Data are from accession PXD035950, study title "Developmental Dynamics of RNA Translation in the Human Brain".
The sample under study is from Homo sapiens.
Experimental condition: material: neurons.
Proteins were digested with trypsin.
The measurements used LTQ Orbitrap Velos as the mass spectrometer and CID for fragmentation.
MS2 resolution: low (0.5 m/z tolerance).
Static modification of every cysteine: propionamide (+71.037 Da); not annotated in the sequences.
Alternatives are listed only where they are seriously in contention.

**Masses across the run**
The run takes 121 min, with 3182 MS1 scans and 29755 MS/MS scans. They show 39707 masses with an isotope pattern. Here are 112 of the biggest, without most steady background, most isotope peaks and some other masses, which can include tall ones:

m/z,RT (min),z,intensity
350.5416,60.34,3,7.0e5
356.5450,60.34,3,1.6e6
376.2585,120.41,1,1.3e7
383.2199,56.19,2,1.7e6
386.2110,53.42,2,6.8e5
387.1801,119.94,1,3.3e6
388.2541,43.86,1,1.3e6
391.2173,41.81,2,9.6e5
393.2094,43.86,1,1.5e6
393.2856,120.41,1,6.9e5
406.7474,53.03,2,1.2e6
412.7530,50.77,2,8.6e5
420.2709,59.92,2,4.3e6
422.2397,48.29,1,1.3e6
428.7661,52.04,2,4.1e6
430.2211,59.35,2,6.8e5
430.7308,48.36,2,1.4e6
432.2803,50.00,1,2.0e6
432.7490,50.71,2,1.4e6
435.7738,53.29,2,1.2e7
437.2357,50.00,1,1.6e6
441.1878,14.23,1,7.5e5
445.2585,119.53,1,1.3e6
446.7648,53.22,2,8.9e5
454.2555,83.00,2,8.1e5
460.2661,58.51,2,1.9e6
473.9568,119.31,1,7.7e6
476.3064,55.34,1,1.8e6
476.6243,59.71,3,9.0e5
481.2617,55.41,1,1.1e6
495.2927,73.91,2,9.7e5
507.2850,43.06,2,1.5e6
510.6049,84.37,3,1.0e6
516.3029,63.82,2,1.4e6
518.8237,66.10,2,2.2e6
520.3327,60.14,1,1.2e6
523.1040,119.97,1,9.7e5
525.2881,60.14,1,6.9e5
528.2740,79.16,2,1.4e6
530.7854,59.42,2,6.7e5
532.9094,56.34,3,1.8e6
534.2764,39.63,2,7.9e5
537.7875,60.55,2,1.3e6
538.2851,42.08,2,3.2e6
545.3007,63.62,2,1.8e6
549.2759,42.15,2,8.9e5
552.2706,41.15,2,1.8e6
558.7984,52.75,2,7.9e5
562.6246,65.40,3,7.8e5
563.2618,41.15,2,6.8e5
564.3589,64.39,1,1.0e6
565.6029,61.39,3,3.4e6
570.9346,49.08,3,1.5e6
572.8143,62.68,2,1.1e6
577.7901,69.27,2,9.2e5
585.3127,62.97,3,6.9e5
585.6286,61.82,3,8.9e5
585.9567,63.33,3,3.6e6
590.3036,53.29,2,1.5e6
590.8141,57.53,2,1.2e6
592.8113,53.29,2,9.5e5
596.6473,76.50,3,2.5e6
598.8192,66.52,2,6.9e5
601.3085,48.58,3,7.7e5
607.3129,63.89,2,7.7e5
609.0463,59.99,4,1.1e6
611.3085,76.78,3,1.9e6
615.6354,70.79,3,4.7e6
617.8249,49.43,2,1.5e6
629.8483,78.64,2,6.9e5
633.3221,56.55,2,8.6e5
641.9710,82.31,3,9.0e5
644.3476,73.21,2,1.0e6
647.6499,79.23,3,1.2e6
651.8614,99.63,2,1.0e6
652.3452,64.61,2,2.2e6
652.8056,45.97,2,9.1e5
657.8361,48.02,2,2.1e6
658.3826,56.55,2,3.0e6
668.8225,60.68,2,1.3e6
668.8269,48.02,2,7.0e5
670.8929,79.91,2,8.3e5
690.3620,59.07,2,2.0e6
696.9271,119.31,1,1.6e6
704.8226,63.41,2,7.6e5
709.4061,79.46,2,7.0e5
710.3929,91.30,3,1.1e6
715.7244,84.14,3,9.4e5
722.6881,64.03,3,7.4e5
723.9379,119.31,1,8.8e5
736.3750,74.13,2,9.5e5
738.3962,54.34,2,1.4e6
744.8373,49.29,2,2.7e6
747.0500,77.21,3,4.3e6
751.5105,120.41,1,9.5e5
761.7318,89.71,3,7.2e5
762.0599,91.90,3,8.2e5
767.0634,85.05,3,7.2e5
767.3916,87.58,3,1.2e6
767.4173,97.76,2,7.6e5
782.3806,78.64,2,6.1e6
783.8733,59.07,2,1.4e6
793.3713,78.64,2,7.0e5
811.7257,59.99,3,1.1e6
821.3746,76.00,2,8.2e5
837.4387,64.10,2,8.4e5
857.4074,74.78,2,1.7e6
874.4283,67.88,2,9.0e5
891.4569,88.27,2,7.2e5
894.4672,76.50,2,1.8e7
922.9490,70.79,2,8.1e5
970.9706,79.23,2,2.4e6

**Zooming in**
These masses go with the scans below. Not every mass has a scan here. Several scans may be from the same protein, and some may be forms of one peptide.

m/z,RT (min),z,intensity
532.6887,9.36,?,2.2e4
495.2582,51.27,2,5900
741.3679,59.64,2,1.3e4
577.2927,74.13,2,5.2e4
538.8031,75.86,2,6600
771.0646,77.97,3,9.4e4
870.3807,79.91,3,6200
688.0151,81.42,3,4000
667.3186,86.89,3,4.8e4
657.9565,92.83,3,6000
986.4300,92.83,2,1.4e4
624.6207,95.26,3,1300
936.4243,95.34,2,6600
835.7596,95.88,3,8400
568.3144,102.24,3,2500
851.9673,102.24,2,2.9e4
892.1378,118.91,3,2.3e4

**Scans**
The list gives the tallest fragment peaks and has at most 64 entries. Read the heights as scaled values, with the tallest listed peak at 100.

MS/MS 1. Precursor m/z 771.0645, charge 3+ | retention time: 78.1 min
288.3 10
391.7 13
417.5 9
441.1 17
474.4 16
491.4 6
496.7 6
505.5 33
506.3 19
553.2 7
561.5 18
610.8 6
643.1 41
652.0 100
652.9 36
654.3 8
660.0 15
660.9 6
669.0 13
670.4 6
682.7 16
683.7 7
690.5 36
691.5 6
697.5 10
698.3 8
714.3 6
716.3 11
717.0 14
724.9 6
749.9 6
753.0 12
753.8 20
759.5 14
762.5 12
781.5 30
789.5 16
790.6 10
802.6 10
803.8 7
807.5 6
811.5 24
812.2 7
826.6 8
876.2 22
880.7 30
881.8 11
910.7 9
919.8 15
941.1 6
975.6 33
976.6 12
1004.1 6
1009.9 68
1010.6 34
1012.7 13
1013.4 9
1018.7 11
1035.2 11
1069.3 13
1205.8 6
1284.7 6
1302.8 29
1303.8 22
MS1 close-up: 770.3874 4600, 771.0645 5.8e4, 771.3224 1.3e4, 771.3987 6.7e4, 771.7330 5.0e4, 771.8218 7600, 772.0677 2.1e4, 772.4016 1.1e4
Sequence: DRLPSIVVEPTEGEVESGELR (prob. 99%)
Protein: Protein LBH (LBH, Q53QV2)
Annotation:
288.3,y2
417.5,y3
474.4,y4
561.5,y5
690.5,y6
789.5,y7
975.6,y9
553.2,y10 2+
1205.8,y11
1302.8,y12
652.0,y12 2+
716.3,y13 2+
682.7,b6
781.5,b7
391.7,b7 2+
880.7,b8
441.1,b8 2+
1009.9,b9
505.5,b9 2+
669.0,b12 2+
697.5,b13 2+
811.5,b15 2+
876.2,b16 2+
919.8,b17 2+
1012.7,b19 2+
1069.3,b20 2+
1284.7,y12-H2O
643.1,y12-H2O 2+
660.0,b12-H2O 2+
802.6,b15-H2O 2+
910.7,b17-H2O 2+
683.7,b6 isotope
691.5,y6 isotope
790.6,y7 isotope
881.8,b8 isotope
976.6,y9 isotope
1303.8,y12 isotope

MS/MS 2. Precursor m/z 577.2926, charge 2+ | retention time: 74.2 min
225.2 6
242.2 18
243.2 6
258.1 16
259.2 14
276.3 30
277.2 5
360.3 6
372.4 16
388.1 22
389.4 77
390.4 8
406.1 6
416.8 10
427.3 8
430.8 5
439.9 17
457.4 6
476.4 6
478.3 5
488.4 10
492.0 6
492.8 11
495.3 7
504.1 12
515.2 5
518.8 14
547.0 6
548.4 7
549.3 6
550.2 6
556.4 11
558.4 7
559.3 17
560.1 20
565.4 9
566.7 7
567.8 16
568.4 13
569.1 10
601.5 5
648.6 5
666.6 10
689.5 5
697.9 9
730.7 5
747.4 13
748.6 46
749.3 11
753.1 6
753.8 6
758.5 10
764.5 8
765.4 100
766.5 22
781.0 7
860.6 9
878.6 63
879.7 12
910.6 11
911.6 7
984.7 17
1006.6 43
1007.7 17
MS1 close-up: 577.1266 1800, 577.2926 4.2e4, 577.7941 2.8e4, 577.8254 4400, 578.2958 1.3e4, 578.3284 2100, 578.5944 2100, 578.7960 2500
Sequence: EIYPYVIQE (prob. 99%)
Protein: Cytochrome c oxidase subunit 5A, mitochondrial (COX5A, P20674)
Annotation:
276.3,y2
389.4,y3
488.4,y4
748.6,y6
243.2,b2
765.4,b6
878.6,b7
1006.6,b8
225.2,b2-H2O
648.6,b5-H2O
747.4,b6-H2O
860.6,b7-H2O
568.4,p-H2O 2+
390.4,y3 isotope
766.5,b6 isotope
879.7,b7 isotope

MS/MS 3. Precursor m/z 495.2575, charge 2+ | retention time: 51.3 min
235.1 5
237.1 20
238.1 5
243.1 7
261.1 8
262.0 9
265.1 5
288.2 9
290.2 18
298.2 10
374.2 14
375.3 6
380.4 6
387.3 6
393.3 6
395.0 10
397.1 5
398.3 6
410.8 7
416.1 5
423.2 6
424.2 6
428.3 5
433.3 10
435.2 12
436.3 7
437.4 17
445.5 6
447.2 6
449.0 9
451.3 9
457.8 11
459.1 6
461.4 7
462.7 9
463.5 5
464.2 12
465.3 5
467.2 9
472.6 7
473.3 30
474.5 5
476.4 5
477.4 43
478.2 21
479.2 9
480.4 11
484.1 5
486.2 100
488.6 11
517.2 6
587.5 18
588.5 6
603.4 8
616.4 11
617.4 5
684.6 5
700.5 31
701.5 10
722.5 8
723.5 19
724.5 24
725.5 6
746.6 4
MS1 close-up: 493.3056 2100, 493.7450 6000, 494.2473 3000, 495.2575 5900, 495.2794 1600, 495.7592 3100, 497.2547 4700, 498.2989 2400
Sequence: DCLNVLNK (prob. 99%)
Protein: Prefoldin subunit 5 (PFDN5, Q99471)
Annotation:
374.2,y3
473.3,y4
587.5,y5
700.5,y6
290.2,b2
616.4,b5
486.2,p-H2O 2+
617.4,b5 isotope
701.5,y6 isotope

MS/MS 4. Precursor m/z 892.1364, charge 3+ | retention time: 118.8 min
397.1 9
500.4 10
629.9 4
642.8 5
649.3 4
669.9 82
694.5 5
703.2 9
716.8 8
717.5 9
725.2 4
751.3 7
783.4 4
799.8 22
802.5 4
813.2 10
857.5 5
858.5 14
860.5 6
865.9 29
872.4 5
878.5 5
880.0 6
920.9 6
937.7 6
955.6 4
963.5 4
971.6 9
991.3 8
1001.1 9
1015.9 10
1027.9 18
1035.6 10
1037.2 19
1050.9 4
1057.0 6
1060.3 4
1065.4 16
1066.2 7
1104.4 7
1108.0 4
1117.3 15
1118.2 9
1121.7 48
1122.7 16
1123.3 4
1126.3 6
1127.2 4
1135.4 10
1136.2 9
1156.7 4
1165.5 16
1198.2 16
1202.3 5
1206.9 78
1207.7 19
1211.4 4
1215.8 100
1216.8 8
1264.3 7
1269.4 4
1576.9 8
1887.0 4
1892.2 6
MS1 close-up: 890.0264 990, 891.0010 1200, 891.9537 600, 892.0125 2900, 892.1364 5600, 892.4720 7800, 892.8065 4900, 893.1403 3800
Sequence: EIYPYVIQELRPTLNELGISTPE (prob. 99%)
Protein: Cytochrome c oxidase subunit 5A, mitochondrial (COX5A, P20674)
Annotation:
955.6,y17 2+
878.5,b7
703.2,b11 2+
751.3,b12 2+
858.5,b14 2+
1065.4,b18 2+
1121.7,b19 2+
1165.5,b20 2+
1215.8,b21 2+
860.5,b7-H2O
1206.9,b21-H2O 2+
1027.9,b17-H2O 2+ or b17-NH3 2+
1135.4,y20 2+ or b9

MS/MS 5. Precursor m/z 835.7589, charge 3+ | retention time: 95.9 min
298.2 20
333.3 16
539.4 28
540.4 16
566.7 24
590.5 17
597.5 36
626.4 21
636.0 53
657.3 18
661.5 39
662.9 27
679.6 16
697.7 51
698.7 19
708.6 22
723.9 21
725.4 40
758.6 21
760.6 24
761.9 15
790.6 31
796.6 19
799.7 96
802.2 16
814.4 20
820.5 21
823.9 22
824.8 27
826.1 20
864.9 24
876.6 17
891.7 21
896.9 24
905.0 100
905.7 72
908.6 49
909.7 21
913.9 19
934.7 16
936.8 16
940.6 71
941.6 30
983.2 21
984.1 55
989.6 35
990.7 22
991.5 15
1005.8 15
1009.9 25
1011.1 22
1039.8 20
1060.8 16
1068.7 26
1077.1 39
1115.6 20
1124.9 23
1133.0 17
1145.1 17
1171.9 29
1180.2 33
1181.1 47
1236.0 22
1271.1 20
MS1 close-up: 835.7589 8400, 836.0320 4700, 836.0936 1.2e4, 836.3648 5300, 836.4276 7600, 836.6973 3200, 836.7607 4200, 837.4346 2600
Sequence: IQALLSAPNPDDPLANDVAEQWK (prob. 99%)
Protein: Ubiquitin-conjugating enzyme E2 N (UBE2N, P61088)
Annotation:
333.3,y2
590.5,y4
661.5,y5
760.6,y6
989.6,y8
636.0,y11 2+
799.7,y14 2+
905.0,y16 2+
940.6,y17 2+
984.1,y18 2+
1133.0,y21 2+
539.4,b5
626.4,b6
908.6,b9
1005.8,b10
1180.2,b22 2+
679.6,b7-H2O
909.7,b9 isotope
990.7,y8 isotope

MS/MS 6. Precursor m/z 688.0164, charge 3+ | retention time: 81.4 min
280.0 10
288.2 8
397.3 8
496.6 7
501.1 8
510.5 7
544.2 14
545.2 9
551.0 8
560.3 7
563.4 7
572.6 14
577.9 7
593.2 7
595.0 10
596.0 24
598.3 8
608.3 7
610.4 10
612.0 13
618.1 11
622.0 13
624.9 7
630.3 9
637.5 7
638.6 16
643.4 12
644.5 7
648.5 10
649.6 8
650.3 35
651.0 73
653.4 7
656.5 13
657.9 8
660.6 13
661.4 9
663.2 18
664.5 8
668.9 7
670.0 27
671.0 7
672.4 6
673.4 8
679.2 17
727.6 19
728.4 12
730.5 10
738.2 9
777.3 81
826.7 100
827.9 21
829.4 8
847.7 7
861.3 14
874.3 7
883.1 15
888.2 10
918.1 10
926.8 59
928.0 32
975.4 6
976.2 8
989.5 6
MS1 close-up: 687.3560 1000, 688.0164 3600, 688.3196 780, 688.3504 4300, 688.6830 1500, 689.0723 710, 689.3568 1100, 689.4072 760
Against scan 1, the neutral mass is about 249.14 Da lighter. Shared peaks include that scan's y2 and y9. Shifted by that mass, divided by the ion's charge: that scan's b19 2+ to 888.2 (b17 2+ here).
Sequence: LPSIVVEPTEGEVESGELR plus a sodium ion in place of a proton (+21.982 Da), site not determined (prob. 90%)
Protein: Protein LBH (LBH, Q53QV2)
Annotation:
288.2,y2
975.4,y9
663.2,y12 2+
727.6,y13 2+
777.3,y14 2+
826.7,y15 2+
883.1,y16 2+
926.8,y17 2+
510.5,b5
637.5,b12 2+
888.2,b17 2+
672.4,y6-H2O
544.2,b10 2+ or y5-NH3

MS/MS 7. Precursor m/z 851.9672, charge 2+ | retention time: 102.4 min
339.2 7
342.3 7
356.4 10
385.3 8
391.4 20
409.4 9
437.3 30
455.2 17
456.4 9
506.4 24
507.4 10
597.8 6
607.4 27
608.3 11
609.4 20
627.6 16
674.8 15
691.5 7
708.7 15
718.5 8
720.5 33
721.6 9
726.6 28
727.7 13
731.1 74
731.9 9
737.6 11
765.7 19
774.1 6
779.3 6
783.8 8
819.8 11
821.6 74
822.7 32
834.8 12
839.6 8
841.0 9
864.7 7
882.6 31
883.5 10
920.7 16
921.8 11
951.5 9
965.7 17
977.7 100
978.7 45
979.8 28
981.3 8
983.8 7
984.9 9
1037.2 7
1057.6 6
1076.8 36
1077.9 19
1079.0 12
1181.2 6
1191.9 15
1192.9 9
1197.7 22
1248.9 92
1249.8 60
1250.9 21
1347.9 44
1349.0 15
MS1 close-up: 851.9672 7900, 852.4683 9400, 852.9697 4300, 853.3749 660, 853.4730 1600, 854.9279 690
Sequence: EILVGDVGVTITDPFK (prob. 99%)
Protein: Destrin (DSTN, P60981)
Annotation:
391.4,y3
506.4,y4
607.4,y5
720.5,y6
821.6,y7
920.7,y8
977.7,y9
1076.8,y10
1191.9,y11
1248.9,y12
1347.9,y13
731.1,y14 2+
356.4,b3
627.6,b6
726.6,b7
783.8,b8
882.6,b9
983.8,b10
1197.7,b12
609.4,b6-H2O
864.7,b9-H2O
965.7,b10-H2O
507.4,y4 isotope
608.3,y5 isotope
721.6,y6 isotope
727.7,b7 isotope
822.7,y7 isotope
883.5,b9 isotope
921.8,y8 isotope
978.7,y9 isotope
1077.9,y10 isotope
1192.9,y11 isotope
1249.8,y12 isotope
1349.0,y13 isotope

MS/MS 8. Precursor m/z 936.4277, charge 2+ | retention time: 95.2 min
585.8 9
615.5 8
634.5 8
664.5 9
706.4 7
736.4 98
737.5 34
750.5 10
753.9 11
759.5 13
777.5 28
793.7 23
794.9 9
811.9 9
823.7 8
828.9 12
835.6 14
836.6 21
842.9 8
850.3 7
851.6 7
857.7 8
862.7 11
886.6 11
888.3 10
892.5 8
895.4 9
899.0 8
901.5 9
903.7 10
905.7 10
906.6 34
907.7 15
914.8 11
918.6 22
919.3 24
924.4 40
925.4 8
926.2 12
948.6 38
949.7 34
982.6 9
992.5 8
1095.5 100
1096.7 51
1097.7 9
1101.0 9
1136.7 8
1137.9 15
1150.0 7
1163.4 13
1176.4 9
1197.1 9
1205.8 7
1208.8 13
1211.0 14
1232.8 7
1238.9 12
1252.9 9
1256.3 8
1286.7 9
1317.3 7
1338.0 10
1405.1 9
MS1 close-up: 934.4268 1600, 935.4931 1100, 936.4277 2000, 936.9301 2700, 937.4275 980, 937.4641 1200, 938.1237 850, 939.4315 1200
Sequence: DGLSYQIFPDPSDFDR (prob. 99%)
Protein: Protein LBH (LBH, Q53QV2)
Annotation:
736.4,y6
851.6,y7
948.6,y8
1095.5,y9
1208.8,y10
750.5,y12 2+
664.5,b6
777.5,b7
924.4,b8
1136.7,b10
759.5,b7-H2O
906.6,b8-H2O
737.5,y6 isotope
907.7,b8-H2O isotope
925.4,b8 isotope

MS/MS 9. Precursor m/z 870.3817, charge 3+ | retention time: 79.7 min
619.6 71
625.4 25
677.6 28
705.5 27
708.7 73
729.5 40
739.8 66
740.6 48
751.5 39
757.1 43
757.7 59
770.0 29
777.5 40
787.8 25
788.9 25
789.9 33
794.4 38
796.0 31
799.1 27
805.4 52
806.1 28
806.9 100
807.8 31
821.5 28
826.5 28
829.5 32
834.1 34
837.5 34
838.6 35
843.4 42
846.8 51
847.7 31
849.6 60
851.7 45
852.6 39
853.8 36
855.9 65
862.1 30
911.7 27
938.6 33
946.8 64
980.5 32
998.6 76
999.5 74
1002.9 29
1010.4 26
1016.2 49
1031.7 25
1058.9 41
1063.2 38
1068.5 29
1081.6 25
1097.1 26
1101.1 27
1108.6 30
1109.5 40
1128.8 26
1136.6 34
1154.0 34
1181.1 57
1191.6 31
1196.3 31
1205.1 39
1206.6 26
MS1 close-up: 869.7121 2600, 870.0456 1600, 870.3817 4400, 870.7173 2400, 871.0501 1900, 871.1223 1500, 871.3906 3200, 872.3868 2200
Sequence: WPPEEFLVQEDEQDNCEETAK picked at isotope +2 (prob. 60%)
Protein: Protein LBH (LBH, Q53QV2), if the peptide is right
Annotation:
751.5,y6
980.5,y8
1108.6,y9
805.4,y13 2+
911.7,y15 2+
998.6,b8
1016.2,b16 2+
619.6,y10 2+ or b10-H2O 2+

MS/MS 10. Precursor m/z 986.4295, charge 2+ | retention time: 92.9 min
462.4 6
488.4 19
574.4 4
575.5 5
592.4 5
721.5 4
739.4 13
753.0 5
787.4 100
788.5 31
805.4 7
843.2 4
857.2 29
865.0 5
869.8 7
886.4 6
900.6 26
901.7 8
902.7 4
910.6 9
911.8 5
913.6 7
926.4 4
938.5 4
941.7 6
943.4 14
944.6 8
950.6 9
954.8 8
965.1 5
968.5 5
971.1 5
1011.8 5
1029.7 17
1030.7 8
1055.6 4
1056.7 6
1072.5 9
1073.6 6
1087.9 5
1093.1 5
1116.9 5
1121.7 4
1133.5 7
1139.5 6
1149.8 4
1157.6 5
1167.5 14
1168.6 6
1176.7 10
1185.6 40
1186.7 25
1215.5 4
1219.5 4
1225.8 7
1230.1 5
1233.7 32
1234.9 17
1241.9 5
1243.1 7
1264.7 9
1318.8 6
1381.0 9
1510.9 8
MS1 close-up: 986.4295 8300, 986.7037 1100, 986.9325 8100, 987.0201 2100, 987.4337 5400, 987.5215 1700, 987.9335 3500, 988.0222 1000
Sequence: AM[Oxidation]EDEFGFEIPDIDAEK (prob. 99%)
Protein: Acyl carrier protein, mitochondrial (NDUFAB1, O14561)
Annotation:
462.4,y4
575.5,y5
787.4,y7
900.6,y8
1029.7,y9
1176.7,y10
1233.7,y11
1381.0,y12
592.4,b5
739.4,b6
943.4,b8
1072.5,b9
1185.6,b10
1510.9,b13
574.4,b5-H2O
721.5,b6-H2O
1167.5,b10-H2O
1264.7,b11-H2O
1157.6,a10
788.5,y7 isotope
901.7,y8 isotope
944.6,b8 isotope
1030.7,y9 isotope
1073.6,b9 isotope
1168.6,b10-H2O isotope
1186.7,b10 isotope

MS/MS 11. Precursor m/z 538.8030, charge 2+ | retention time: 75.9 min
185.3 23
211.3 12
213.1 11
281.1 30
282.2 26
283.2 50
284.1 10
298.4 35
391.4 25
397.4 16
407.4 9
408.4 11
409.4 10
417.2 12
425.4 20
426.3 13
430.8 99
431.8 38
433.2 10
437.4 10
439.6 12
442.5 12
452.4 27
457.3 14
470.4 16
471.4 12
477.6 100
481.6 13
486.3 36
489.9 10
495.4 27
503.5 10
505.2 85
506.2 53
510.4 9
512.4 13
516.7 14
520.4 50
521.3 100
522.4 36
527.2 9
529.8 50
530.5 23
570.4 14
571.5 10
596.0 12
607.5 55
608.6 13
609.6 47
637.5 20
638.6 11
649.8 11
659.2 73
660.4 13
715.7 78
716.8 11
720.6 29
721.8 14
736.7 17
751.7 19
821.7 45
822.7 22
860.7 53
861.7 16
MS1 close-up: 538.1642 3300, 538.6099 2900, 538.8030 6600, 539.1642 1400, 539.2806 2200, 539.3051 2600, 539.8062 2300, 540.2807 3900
Compared with scan 7, this peptide measures about 626.33 Da lighter. Recurring here: scan 7's y3, y5, y6 and y7.
Sequence: VGVTITDPFK (prob. 75%)
Protein: Destrin (DSTN, P60981), if the peptide is right
Annotation:
391.4,y3
607.5,y5
720.6,y6
821.7,y7
470.4,b5
529.8,p-H2O 2+
608.6,y5 isotope
721.8,y6 isotope
822.7,y7 isotope

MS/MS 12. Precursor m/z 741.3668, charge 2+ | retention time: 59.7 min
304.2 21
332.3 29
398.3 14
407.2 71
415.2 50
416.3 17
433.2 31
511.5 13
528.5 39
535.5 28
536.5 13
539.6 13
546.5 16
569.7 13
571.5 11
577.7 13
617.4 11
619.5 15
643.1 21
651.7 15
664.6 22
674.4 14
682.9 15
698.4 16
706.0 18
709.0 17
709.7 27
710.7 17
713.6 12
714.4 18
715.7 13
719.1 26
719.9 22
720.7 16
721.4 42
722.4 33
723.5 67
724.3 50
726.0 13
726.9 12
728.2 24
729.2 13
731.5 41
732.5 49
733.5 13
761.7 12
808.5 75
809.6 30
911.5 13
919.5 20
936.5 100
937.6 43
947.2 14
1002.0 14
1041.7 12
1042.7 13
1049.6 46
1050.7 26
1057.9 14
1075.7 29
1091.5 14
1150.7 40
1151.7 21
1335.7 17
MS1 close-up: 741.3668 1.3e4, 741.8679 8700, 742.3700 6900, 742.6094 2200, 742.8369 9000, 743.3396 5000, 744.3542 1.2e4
Sequence: W[Dioxidation]LTIQSGEQPYK (prob. 90%)
Protein: NADH dehydrogenase [ubiquinone] iron-sulfur protein 5 (NDUFS5, O43920)
Annotation:
407.2,y3
535.5,y4
664.6,y5
721.4,y6
808.5,y7
936.5,y8
1049.6,y9
1150.7,y10
332.3,b2
433.2,b3
546.5,b4
674.4,b5
1075.7,b9
1335.7,b11
415.2,b3-H2O
304.2,a2
919.5,y8-NH3 or a8
732.5,p-H2O 2+
416.3,b3-H2O isotope
536.5,y4 isotope
809.6,y7 isotope
937.6,y8 isotope
1050.7,y9 isotope
1151.7,y10 isotope

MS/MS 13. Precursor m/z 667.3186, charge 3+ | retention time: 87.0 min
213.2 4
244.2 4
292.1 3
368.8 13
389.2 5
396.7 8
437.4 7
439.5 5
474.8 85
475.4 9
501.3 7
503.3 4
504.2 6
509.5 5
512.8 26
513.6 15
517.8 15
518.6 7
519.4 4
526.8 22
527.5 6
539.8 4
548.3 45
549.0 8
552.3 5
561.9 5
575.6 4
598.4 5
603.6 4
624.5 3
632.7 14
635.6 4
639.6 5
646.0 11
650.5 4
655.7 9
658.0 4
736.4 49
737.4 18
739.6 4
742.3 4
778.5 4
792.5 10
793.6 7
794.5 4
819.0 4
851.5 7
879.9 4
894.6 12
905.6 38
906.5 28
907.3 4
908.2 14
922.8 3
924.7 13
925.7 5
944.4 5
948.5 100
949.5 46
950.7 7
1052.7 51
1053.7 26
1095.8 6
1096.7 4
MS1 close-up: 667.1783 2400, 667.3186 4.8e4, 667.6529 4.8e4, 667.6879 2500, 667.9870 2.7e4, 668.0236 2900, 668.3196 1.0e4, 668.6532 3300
Relative to scan 8, this peptide measures about 128.09 Da heavier. Shared peaks include that scan's y6, y7 and y8. Moved by the same mass: scan 8's b6 to 792.5 (b7 here), b7 to 905.6 (b8 here), b8 to 1052.7 (b9 here).
Sequence: KDGLSYQIFPDPSDFDR (prob. 99%)
Protein: Protein LBH (LBH, Q53QV2)
Annotation:
437.4,y3
552.3,y4
736.4,y6
368.8,y6 2+
851.5,y7
948.5,y8
474.8,y8 2+
548.3,y9 2+
244.2,b2
501.3,b5
792.5,b7
905.6,b8
1052.7,b9
526.8,b9 2+
575.6,b10 2+
632.7,b11 2+
517.8,b9-H2O 2+
737.4,y6 isotope
906.5,b8 isotope
949.5,y8 isotope
1053.7,b9 isotope

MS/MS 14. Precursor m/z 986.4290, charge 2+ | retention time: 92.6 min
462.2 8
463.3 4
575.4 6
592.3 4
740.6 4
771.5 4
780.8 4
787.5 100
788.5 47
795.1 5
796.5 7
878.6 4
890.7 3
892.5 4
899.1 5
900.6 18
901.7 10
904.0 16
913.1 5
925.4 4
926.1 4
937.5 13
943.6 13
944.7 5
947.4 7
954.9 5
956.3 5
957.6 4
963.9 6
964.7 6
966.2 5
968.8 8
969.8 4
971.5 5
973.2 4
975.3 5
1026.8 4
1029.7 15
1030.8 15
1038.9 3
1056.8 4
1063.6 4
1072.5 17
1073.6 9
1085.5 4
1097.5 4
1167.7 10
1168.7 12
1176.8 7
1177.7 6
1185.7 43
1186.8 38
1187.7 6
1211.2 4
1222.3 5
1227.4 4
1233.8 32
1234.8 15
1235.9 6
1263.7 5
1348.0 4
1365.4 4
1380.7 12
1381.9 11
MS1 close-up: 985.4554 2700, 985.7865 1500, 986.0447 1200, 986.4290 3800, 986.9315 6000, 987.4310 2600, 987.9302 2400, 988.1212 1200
Same precursor as scan 10 and at about the same time. The peaks in common include scan 10's y4, y5, y7, y8, y9, y10, y11 and y12.
Sequence: AM[Oxidation]EDEFGFEIPDIDAEK (prob. 99%)
Protein: Acyl carrier protein, mitochondrial (NDUFAB1, O14561)
Annotation:
462.2,y4
575.4,y5
787.5,y7
900.6,y8
1029.7,y9
1176.8,y10
1233.8,y11
1380.7,y12
592.3,b5
796.5,b7
943.6,b8
1072.5,b9
1185.7,b10
925.4,b8-H2O
1167.7,b10-H2O
788.5,y7 isotope
901.7,y8 isotope
944.7,b8 isotope
1073.6,b9 isotope
1177.7,y10 isotope
1186.8,b10 isotope
1234.8,y11 isotope
1381.9,y12 isotope

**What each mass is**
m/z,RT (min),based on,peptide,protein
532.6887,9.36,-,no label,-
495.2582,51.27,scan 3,DCLNVLNK,PFDN5
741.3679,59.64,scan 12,W[Dioxidation]LTIQSGEQPYK,NDUFS5
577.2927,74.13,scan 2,EIYPYVIQE,COX5A
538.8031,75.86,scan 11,VGVTITDPFK (uncertain),"DSTN, if the peptide is right"
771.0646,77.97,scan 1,DRLPSIVVEPTEGEVESGELR,LBH
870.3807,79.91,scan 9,WPPEEFLVQEDEQDNCEETAK picked at isotope +2 (uncertain),"LBH, if the peptide is right"
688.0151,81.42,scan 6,"LPSIVVEPTEGEVESGELR and a sodium ion in place of a proton (+21.982 Da), position not fixed by the fragments",LBH
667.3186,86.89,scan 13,KDGLSYQIFPDPSDFDR,LBH
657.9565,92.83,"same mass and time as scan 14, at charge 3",AM[Oxidation]EDEFGFEIPDIDAEK,NDUFAB1
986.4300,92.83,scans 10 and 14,AM[Oxidation]EDEFGFEIPDIDAEK,NDUFAB1
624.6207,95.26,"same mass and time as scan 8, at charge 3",DGLSYQIFPDPSDFDR,LBH
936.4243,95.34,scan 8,DGLSYQIFPDPSDFDR,LBH
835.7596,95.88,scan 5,IQALLSAPNPDDPLANDVAEQWK,UBE2N
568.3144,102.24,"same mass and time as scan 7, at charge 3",EILVGDVGVTITDPFK,DSTN
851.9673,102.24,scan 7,EILVGDVGVTITDPFK,DSTN
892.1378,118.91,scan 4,EIYPYVIQELRPTLNELGISTPE,COX5A

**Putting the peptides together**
- Scans 1, 6, 8 and 13: 4 peptides of Protein LBH (LBH, Q53QV2). These scans cover residues 37-53 and 59-79 of its 105 residues. Scan 9 may belong here too.
- Scans 2 and 4: 2 peptides of Cytochrome c oxidase subunit 5A, mitochondrial (COX5A, P20674). These scans cover residues 121-143 of its 150 residues.